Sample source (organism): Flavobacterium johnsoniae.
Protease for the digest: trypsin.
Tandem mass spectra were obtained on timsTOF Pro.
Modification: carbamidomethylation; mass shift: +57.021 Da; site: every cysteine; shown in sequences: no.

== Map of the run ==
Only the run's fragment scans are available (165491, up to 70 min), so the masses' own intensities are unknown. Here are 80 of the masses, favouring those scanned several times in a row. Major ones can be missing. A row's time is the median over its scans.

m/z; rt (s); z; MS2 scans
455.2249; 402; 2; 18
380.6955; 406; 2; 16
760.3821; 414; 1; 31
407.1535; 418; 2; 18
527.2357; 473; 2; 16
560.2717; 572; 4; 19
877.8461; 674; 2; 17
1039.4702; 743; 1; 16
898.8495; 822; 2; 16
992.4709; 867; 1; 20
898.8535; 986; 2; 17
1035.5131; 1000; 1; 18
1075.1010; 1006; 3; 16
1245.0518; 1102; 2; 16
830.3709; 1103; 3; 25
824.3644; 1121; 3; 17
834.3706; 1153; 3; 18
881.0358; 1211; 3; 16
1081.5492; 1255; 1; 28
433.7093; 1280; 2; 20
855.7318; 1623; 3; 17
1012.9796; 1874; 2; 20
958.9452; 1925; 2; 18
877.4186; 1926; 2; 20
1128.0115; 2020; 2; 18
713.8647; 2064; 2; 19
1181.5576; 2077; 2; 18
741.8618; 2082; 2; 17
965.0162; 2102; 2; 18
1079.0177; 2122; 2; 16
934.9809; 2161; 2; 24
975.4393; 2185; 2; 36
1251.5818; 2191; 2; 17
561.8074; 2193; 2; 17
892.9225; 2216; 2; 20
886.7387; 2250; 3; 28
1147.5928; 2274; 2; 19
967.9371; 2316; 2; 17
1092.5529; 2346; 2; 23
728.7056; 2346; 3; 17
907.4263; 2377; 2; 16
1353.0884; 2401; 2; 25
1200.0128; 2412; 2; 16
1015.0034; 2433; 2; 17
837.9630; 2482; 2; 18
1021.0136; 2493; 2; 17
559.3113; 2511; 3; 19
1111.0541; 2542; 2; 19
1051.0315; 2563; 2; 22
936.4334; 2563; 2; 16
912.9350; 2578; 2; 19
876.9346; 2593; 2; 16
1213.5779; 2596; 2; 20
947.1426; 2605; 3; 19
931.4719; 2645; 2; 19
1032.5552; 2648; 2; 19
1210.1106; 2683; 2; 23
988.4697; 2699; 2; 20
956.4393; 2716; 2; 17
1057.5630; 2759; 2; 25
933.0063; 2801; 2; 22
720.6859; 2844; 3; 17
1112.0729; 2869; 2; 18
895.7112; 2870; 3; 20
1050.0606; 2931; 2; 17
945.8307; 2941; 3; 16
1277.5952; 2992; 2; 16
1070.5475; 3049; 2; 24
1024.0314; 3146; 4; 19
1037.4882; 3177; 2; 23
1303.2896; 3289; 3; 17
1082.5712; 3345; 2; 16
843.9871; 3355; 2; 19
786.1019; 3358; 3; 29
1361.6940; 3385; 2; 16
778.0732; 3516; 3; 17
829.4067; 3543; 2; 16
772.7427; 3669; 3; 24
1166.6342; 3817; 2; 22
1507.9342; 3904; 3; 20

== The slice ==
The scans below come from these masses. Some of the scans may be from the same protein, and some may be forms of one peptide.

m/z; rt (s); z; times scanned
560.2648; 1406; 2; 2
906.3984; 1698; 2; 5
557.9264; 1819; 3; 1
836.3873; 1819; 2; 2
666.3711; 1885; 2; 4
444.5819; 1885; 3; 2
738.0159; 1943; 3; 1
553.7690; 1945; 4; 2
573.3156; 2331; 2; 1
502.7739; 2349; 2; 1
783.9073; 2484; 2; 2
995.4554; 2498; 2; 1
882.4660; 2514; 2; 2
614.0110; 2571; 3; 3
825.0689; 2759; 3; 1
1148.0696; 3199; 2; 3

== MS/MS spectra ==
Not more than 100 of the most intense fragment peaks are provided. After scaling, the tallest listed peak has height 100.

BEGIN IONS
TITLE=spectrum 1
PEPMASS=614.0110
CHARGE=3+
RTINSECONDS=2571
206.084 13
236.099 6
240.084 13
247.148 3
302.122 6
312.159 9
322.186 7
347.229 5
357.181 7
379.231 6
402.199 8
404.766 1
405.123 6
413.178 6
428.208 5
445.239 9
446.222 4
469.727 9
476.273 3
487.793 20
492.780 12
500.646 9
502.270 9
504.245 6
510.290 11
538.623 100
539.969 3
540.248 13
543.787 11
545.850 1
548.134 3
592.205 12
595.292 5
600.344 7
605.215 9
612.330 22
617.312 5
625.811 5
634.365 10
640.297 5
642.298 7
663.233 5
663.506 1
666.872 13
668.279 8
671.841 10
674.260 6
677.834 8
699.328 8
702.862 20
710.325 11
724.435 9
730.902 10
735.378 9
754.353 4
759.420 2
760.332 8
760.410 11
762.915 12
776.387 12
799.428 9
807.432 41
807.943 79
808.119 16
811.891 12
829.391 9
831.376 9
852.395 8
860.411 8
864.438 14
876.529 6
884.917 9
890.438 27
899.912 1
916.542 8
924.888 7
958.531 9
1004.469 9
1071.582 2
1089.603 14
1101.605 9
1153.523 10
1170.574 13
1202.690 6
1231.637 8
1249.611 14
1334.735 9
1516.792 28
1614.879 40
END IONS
Suggested sequence: LLPGEQIDLHITYISK
Confidence: strong
Protein: Aminopeptidase (Fjoh_4511, A5FBB6)
Annotation: y(3) 347.23, y(8)++ 487.79, b(5) 510.29, y(14)+++ 538.62, y(6) 724.44, y(14)++ 807.43, y(9)-H2O 1071.58, y(9) 1089.60, y(10) 1202.69, y(13) 1516.79

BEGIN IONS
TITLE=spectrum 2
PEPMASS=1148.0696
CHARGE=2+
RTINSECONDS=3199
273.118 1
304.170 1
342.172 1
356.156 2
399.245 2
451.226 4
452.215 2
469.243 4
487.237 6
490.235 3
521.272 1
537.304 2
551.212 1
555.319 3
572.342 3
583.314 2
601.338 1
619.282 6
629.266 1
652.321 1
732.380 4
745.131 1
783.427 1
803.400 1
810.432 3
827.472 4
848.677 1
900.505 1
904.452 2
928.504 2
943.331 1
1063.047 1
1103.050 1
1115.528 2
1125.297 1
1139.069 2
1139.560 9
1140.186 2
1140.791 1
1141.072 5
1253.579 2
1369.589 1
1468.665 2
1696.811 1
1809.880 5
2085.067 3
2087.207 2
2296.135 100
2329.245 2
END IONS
Suggested sequence: GNTTILNLTDSNFTALEWER
Confidence: strong
Protein: Aminopeptidase (Fjoh_4511, A5FBB6)
Annotation: b(3) 273.12, b(4)-H2O 356.16, b(5)-H2O 469.24, y(3) 490.24, b(6)-NH3 583.31, y(4) 619.28, y(6) 803.40, b(8)-NH3 810.43, b(8) 827.47, y(7) 904.45, b(9) 928.50, parent-H2O++ 1139.07, parent-NH3++ 1139.56, y(12) 1468.67

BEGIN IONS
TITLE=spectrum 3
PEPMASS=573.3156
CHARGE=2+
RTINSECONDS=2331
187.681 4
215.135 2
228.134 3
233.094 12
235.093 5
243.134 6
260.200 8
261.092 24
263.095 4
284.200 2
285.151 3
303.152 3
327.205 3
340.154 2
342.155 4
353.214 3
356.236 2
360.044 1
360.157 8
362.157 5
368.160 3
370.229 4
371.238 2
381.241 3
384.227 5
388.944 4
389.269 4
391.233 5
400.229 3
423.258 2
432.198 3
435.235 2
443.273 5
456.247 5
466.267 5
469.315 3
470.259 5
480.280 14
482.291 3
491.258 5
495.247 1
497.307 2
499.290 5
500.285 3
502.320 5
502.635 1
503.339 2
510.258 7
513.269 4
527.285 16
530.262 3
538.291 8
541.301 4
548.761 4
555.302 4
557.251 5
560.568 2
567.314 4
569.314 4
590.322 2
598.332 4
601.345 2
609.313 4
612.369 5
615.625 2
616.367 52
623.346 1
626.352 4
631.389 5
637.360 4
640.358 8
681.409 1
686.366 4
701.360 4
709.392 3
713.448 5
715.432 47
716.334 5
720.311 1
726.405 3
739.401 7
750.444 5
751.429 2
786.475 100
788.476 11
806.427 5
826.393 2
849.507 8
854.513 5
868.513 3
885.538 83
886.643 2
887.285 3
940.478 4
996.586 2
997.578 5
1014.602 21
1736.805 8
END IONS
Suggested sequence: MEVAVNLELK
Confidence: very strong
Protein: Aminopeptidase (Fjoh_4511, A5FBB6)
Annotation: int(NL) 228.13, a(2) 233.09, int(LE) 243.13, y(2) 260.20, b(2) 261.09, int(VNL) 327.21, b(3)-H2O 342.16, b(3) 360.16, y(8)++ 443.27, int(VNLE) 456.25, int(NLEL) 470.26, y(9)-NH3++ 499.29, y(4) 502.32, b(5) 530.26, y(5) 616.37, y(6) 715.43, y(7) 786.48, y(8)-NH3 868.51, y(8) 885.54, y(9)-H2O 996.59

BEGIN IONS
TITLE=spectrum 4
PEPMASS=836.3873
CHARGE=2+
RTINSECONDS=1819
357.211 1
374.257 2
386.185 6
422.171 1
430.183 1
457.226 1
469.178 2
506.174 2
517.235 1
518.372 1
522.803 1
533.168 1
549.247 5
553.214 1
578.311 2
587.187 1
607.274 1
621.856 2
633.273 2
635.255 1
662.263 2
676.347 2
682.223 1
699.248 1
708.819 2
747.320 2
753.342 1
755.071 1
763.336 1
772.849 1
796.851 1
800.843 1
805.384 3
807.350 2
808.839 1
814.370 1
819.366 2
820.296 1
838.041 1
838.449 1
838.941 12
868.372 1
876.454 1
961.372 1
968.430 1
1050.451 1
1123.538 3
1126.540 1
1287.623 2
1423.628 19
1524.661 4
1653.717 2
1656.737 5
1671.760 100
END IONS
Suggested sequence: FTHYGFDQNGMNLK
Confidence: very strong
Protein: Aminopeptidase (Fjoh_4511, A5FBB6)
Annotation: y(3)-NH3 357.21, b(3) 386.19, b(4) 549.25, y(6) 676.35, b(6) 753.34, b(13)++ 763.34, b(7) 868.37, y(10) 1123.54, y(12) 1423.63, parent 1671.76

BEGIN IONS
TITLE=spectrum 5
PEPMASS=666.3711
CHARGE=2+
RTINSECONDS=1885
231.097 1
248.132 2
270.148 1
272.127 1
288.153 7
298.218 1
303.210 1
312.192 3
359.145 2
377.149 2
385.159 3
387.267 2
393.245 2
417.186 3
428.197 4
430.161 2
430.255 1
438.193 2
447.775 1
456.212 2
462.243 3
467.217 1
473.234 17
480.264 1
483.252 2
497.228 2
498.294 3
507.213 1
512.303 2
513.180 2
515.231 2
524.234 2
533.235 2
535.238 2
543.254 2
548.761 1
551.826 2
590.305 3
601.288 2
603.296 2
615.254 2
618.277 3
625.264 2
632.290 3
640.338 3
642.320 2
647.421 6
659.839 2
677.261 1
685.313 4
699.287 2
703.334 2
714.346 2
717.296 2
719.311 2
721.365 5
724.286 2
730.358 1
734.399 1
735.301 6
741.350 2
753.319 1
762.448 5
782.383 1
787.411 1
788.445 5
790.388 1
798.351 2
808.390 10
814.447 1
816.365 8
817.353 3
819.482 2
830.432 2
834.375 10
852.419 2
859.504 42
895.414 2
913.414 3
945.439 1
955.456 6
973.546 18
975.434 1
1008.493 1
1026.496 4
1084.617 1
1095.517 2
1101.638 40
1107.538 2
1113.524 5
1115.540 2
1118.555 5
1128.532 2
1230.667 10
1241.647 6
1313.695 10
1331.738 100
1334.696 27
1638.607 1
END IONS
Suggested sequence: TEKNPDFIVIR
Confidence: very strong
Protein: Aminopeptidase (Fjoh_4511, A5FBB6)
Annotation: b(2) 231.10, y(3) 387.27, y(7)++ 430.26, b(4)-NH3 456.21, b(4) 473.23, y(5) 647.42, b(6) 685.31, y(6) 762.45, y(7) 859.50, y(8) 973.55, y(9)-NH3 1084.62, y(9) 1101.64

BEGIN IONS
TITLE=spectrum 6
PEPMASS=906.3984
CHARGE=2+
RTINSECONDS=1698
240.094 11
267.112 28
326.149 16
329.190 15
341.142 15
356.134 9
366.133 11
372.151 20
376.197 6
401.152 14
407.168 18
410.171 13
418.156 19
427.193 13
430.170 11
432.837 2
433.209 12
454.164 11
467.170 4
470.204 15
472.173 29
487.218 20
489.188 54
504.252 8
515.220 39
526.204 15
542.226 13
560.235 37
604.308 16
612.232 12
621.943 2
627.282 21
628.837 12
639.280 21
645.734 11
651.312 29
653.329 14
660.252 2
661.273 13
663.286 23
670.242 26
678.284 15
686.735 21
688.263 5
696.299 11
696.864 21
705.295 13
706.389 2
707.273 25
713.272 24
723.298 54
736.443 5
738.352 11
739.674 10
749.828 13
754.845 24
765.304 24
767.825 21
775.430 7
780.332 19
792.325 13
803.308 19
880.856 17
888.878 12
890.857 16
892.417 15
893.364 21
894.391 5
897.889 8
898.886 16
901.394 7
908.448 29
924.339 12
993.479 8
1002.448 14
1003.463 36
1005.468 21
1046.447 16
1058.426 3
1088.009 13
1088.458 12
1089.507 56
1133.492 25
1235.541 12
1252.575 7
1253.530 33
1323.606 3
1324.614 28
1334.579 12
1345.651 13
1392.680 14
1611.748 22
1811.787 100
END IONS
Suggested sequence: DSTNAAYSTYSFAGSNR
Confidence: very strong
Protein: Aminopeptidase (Fjoh_4511, A5FBB6)
Annotation: y(3) 376.20, b(4) 418.16, y(4) 433.21, b(5)-NH3 472.17, y(5)-NH3 487.22, b(5) 489.19, y(5) 504.25, b(6)-H2O 542.23, b(6) 560.24, y(6) 651.31, b(7)-H2O 705.30, b(7) 723.30, y(7) 738.35, y(14)++ 754.85, b(8)-H2O 792.33, b(9)-H2O 893.36, parent-NH3++ 897.89, y(9) 1002.45, y(10) 1089.51, y(11)-NH3 1235.54, y(11) 1252.58, y(12) 1323.61, parent 1811.79

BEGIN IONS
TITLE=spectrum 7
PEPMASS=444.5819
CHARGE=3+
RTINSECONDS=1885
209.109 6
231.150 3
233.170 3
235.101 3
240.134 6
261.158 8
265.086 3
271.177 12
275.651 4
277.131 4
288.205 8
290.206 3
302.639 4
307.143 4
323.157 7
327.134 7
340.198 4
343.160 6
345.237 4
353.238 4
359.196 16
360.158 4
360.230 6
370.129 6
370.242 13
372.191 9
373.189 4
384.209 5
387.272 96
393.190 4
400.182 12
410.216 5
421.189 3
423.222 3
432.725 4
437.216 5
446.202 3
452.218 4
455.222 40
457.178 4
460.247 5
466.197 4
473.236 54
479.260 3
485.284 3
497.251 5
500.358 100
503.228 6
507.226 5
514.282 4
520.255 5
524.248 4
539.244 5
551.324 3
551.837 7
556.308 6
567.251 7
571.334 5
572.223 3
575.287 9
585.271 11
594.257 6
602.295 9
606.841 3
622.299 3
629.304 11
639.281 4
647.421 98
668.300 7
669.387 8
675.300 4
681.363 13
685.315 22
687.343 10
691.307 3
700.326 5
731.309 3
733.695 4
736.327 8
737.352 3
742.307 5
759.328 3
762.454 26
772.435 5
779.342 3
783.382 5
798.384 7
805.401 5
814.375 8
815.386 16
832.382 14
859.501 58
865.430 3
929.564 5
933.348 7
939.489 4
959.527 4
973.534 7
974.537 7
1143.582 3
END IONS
Same neutral mass as scan 5, in a different charge state and at about the same time. The peaks in common include scan 5's b(4), b(6), y(3), y(5), y(6), y(7) and y(8).
Suggested sequence: TEKNPDFIVIR
Confidence: very strong
Protein: Aminopeptidase (Fjoh_4511, A5FBB6)
Annotation: int(FI) 261.16, y(2)-NH3 271.18, b(5)-NH3++ 277.13, y(2) 288.21, int(KNP) 340.20, b(6)++ 343.16, b(3) 359.20, int(PDF) 360.16, int(FIV) 360.23, y(3)-NH3 370.24, y(3) 387.27, b(4)-H2O 455.22, b(4) 473.24, y(4) 500.36, y(9)++ 551.32, y(10)-H2O++ 606.84, y(5) 647.42, b(6)-NH3 668.30, b(6) 685.32, y(6) 762.45, b(7)-H2O 814.38, b(7) 832.38, y(7) 859.50, y(8) 973.53, y(8) iso1 974.54

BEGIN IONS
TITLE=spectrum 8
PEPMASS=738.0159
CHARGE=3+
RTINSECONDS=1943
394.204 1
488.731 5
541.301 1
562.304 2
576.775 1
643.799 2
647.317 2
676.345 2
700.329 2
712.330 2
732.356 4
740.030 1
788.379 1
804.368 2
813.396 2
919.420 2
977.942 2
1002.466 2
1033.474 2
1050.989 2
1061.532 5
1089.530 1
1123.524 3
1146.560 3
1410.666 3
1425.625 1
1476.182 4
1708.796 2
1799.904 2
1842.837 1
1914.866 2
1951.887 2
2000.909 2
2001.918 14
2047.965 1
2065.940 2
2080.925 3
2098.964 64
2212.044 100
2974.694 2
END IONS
Relative to scan 4, the neutral mass is about 540.27 Da heavier. The peaks in common include scan 4's y(6) and y(10). Shifted by that mass, divided by the ion's charge: that scan's b(4) to 1089.53 (b(9) here), b(13)++ to 1033.47 (b(18)++ here).
Suggested sequence: IPSDKFTHYGFDQNGMNLK
Confidence: very strong
Protein: Aminopeptidase (Fjoh_4511, A5FBB6)
Annotation: b(5) 541.30, y(5) 562.30, y(11)++ 643.80, b(11)++ 647.32, y(6) 676.35, y(18)+++ 700.33, y(12)++ 712.33, parent-NH3+++ 732.36, y(8) 919.42, b(18)++ 1033.47, b(9) 1089.53, y(10) 1123.52, b(10) 1146.56, y(16) 1914.87, y(17) 2001.92, b(18)-H2O 2047.97, b(18) 2065.94, y(18)-H2O 2080.93, y(18) 2098.96, parent 2212.04

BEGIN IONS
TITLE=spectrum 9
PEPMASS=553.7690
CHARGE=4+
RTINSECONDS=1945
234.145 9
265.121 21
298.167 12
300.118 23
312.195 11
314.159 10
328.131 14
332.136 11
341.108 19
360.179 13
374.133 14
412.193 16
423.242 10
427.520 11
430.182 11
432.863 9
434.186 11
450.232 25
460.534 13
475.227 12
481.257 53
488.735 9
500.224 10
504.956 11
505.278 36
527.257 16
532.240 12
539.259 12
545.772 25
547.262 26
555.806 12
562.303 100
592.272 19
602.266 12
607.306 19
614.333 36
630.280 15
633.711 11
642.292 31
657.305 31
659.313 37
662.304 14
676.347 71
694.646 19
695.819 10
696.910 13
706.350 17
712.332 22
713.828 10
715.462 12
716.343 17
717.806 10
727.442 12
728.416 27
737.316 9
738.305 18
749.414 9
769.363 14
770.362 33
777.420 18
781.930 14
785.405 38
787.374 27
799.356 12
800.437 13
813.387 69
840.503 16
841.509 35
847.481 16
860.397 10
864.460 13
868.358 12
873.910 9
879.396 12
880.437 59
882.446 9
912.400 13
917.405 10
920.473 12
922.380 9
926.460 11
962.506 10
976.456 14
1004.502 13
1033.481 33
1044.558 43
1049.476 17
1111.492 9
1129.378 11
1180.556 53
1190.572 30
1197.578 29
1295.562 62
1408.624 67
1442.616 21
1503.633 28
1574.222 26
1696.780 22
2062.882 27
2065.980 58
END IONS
Same neutral mass as scan 8, at another charge and at about the same time. Shared peaks include scan 8's b(18), b(18)++, y(5), y(6) and y(12)++.
Suggested sequence: IPSDKFTHYGFDQNGMNLK
Confidence: strong
Protein: Aminopeptidase (Fjoh_4511, A5FBB6)
Annotation: int(PSD) 300.12, y(12)+++ 475.23, y(4) 505.28, y(5) 562.30, y(6)-NH3 659.31, y(6) 676.35, b(12)-H2O++ 695.82, y(12)++ 712.33, y(7)-NH3 787.37, b(8) 926.46, b(18)++ 1033.48, y(9)-NH3 1049.48, b(18) 2065.98

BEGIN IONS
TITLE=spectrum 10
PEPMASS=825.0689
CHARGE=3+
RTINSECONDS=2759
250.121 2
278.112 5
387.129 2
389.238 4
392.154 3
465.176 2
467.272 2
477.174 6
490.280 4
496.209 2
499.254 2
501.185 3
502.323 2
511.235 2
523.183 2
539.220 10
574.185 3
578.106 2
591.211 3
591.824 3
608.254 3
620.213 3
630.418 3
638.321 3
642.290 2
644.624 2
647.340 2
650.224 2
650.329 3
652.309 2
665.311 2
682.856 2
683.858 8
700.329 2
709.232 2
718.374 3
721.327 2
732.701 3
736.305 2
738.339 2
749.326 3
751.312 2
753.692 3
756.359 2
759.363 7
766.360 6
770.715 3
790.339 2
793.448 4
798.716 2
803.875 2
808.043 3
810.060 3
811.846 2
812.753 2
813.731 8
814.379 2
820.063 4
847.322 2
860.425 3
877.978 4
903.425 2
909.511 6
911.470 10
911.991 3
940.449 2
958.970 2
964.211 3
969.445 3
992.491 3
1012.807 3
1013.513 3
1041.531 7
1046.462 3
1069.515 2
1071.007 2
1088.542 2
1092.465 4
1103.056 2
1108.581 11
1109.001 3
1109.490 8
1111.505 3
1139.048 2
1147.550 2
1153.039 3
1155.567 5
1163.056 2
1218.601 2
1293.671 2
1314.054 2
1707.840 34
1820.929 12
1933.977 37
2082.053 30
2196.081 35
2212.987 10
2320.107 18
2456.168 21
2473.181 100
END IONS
Suggested sequence: YNNFNLDDIANAEADYKLEIK
Confidence: very strong
Protein: Aminopeptidase (Fjoh_4511, A5FBB6)
Annotation: a(2) 250.12, b(2) 278.11, y(3) 389.24, b(3) 392.15, y(8)++ 490.28, y(4) 502.32, b(4) 539.22, y(5) 630.42, y(11)-H2O++ 638.32, y(11)++ 647.34, y(12)++ 682.86, y(19)+++ 732.70, b(6)-NH3 749.33, b(6) 766.36, y(20)+++ 770.72, y(17)-H2O++ 958.97, y(18)++ 1041.53, b(9)-NH3 1092.47, y(9) 1108.58, b(9) 1109.49, y(20)++ 1155.57, y(11) 1293.67, y(15) 1707.84, y(16) 1820.93, y(18) 2082.05, y(19) 2196.08, parent 2473.18

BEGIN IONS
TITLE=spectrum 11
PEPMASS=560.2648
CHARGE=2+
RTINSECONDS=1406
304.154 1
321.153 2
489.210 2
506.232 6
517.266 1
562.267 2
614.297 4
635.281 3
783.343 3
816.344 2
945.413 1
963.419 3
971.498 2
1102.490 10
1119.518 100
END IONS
Suggested sequence: RFSDEFYR
Confidence: very strong
Protein: Aminopeptidase (Fjoh_4511, A5FBB6)
Annotation: y(2)-NH3 321.15, b(4)-NH3 489.21, b(4) 506.23, y(4) 614.30, b(5) 635.28, y(6) 816.34, b(7) 945.41, y(7) 963.42, parent 1119.52

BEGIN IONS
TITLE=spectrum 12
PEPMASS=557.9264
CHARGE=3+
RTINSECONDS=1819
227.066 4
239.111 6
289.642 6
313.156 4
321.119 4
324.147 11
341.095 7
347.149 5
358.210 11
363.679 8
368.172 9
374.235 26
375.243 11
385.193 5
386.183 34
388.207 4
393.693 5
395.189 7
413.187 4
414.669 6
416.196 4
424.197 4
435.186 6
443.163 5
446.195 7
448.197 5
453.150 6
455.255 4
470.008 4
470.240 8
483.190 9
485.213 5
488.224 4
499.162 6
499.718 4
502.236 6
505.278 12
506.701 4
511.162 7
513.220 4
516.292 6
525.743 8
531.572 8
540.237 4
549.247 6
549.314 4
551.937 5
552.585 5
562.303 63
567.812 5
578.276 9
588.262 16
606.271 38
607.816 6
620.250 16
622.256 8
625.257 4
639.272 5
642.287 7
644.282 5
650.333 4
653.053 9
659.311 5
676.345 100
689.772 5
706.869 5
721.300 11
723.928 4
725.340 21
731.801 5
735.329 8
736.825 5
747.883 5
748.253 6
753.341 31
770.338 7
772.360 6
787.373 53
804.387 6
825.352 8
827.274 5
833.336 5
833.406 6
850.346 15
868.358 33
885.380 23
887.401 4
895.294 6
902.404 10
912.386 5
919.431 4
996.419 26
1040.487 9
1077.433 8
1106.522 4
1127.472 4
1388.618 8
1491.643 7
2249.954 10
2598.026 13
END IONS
The same neutral mass as scan 4, in a different charge state and at about the same time. The peaks in common include scan 4's b(3), b(4), b(6), b(7) and y(6).
Suggested sequence: FTHYGFDQNGMNLK
Confidence: very strong
Protein: Aminopeptidase (Fjoh_4511, A5FBB6)
Annotation: b(3)-H2O 368.17, y(3) 374.24, b(3) 386.18, int(GMNL) 416.20, int(YGFD) 483.19, y(4) 505.28, b(4) 549.25, y(5) 562.30, a(5) 578.28, b(5)-H2O 588.26, b(5) 606.27, y(6)-NH3 659.31, y(6) 676.35, a(6) 725.34, b(6)-H2O 735.33, b(6) 753.34, y(7)-NH3 787.37, b(7)-H2O 850.35, b(7) 868.36, y(8)-NH3 902.40, y(8) 919.43, b(8) 996.42

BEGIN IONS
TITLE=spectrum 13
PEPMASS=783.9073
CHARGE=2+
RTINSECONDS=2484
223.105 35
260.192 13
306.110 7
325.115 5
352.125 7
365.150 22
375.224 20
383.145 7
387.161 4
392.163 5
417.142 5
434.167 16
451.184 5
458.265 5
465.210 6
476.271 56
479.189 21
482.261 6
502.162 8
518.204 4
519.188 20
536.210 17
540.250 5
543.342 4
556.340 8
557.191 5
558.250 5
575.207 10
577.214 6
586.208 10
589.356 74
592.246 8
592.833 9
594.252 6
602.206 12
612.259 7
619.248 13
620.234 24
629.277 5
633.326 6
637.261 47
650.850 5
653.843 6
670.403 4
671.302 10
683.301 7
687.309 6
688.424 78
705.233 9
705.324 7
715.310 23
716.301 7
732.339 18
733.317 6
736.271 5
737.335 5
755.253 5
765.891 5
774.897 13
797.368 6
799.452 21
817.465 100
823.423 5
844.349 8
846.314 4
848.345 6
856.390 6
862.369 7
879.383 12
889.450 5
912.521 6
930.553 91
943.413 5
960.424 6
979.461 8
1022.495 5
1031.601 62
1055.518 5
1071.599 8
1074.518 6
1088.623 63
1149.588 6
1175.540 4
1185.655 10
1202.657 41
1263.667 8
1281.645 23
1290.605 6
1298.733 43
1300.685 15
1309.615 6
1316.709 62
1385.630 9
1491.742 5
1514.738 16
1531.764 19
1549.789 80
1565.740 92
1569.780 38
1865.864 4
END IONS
Suggested sequence: SYNNGTIEVLTDLK
Confidence: very strong
Protein: Aminopeptidase (Fjoh_4511, A5FBB6)
Annotation: a(2) 223.11, b(3) 365.15, y(3) 375.22, int(NNGT) 387.16, y(4)-H2O 458.27, y(4) 476.27, b(4) 479.19, b(5)-H2O 518.20, b(5)-NH3 519.19, b(5) 536.21, y(5) 589.36, y(11)-H2O++ 592.83, b(6)-H2O 619.25, b(6)-NH3 620.23, b(6) 637.26, y(6) 688.42, b(7)-H2O 732.34, b(7)-NH3 733.32, parent-H2O++ 774.90, y(7)-H2O 799.45, y(7) 817.47, b(8)-NH3 862.37, b(8) 879.38, y(8) 930.55, y(9) 1031.60, y(10)-NH3 1071.60, b(10)-NH3 1074.52, y(10) 1088.62, y(11) 1202.66, y(12) 1316.71

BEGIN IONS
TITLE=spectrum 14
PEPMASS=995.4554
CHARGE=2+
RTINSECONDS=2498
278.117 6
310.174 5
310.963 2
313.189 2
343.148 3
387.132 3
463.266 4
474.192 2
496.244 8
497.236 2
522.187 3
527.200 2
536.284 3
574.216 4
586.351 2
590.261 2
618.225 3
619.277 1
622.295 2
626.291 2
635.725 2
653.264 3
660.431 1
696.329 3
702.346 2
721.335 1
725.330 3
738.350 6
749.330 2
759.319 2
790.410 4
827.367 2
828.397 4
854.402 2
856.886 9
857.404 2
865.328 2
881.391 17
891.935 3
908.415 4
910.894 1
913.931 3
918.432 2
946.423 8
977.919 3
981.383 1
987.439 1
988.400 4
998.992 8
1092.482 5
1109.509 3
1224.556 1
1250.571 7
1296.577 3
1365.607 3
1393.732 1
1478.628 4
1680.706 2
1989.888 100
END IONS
Against scan 10, the neutral mass is about 483.29 Da lighter. Shared peaks include scan 10's b(2) and b(9). Moved by the same mass, divided by the ion's charge: that scan's y(15) to 1224.56 (y(11) here), y(20)++ to 913.93 (y(16)++ here).
Suggested sequence: YNNFNLDDIANAEADYK
Confidence: strong
Protein: Aminopeptidase (Fjoh_4511, A5FBB6)
Annotation: b(2) 278.12, y(2) 310.17, y(4) 496.24, b(5) 653.26, y(6) 696.33, b(6)-NH3 749.33, y(15)++ 856.89, b(7) 881.39, y(16)++ 913.93, b(9)-NH3 1092.48, b(9) 1109.51, y(11) 1224.56, b(12) 1365.61, b(15) 1680.71

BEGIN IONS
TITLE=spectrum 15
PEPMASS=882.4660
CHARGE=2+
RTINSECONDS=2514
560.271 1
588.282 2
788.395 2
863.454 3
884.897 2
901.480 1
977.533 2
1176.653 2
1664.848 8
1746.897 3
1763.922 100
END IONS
Suggested sequence: VPNNYSIITDLNSVSK
Confidence: strong
Protein: Aminopeptidase (Fjoh_4511, A5FBB6)
Annotation: b(5) 588.28, b(7) 788.40, y(8) 863.45, b(8) 901.48, y(11) 1176.65, y(15) 1664.85, parent 1763.92

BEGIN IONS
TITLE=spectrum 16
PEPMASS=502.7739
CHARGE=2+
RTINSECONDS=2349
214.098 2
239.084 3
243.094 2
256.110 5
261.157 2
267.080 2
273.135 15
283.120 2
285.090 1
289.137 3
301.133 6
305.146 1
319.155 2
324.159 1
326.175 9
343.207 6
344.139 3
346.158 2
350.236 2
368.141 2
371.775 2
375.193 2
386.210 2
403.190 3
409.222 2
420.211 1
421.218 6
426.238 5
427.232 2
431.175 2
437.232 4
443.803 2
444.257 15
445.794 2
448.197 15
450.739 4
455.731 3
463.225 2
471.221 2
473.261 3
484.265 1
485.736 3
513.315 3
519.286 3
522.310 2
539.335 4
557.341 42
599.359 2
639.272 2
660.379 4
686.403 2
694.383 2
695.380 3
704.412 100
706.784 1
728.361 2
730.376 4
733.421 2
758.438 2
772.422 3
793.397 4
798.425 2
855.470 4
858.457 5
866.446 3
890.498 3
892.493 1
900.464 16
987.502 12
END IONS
Suggested sequence: NWFLTPAR
Confidence: very strong
Protein: Aminopeptidase (Fjoh_4511, A5FBB6)
Annotation: a(2) 273.14, b(2)-H2O 283.12, b(2) 301.13, y(3) 343.21, a(3) 420.21, y(4)-H2O 426.24, y(4)-NH3 427.23, b(3)-NH3 431.18, y(7)-NH3++ 437.23, y(4) 444.26, b(3) 448.20, y(5)-H2O 539.34, y(5) 557.34, y(6)-H2O 686.40, y(6) 704.41, y(7) 890.50

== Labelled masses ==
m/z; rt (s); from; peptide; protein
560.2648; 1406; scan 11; RFSDEFYR; Aminopeptidase (A5FBB6)
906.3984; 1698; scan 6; DSTNAAYSTYSFAGSNR; Aminopeptidase (A5FBB6)
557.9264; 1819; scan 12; FTHYGFDQNGMNLK; Aminopeptidase (A5FBB6)
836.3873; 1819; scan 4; FTHYGFDQNGMNLK; Aminopeptidase (A5FBB6)
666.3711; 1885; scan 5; TEKNPDFIVIR; Aminopeptidase (A5FBB6)
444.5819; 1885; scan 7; TEKNPDFIVIR; Aminopeptidase (A5FBB6)
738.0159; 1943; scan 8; IPSDKFTHYGFDQNGMNLK; Aminopeptidase (A5FBB6)
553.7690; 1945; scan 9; IPSDKFTHYGFDQNGMNLK; Aminopeptidase (A5FBB6)
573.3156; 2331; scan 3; MEVAVNLELK; Aminopeptidase (A5FBB6)
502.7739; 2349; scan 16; NWFLTPAR; Aminopeptidase (A5FBB6)
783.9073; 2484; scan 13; SYNNGTIEVLTDLK; Aminopeptidase (A5FBB6)
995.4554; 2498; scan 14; YNNFNLDDIANAEADYK; Aminopeptidase (A5FBB6)
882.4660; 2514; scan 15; VPNNYSIITDLNSVSK; Aminopeptidase (A5FBB6)
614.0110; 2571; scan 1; LLPGEQIDLHITYISK; Aminopeptidase (A5FBB6)
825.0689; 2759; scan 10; YNNFNLDDIANAEADYKLEIK; Aminopeptidase (A5FBB6)
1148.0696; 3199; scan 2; GNTTILNLTDSNFTALEWER; Aminopeptidase (A5FBB6)

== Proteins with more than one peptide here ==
- Scans 1, 2, 3, 4, 5, 6, 7, 8, 9, 10, 11, 12, 13, 14, 15 and 16: 13 peptides of Aminopeptidase (Fjoh_4511, A5FBB6). These scans cover residues 1-10, 50-57, 68-98, 103-145, 154-207 and 222-235 of its 915 residues.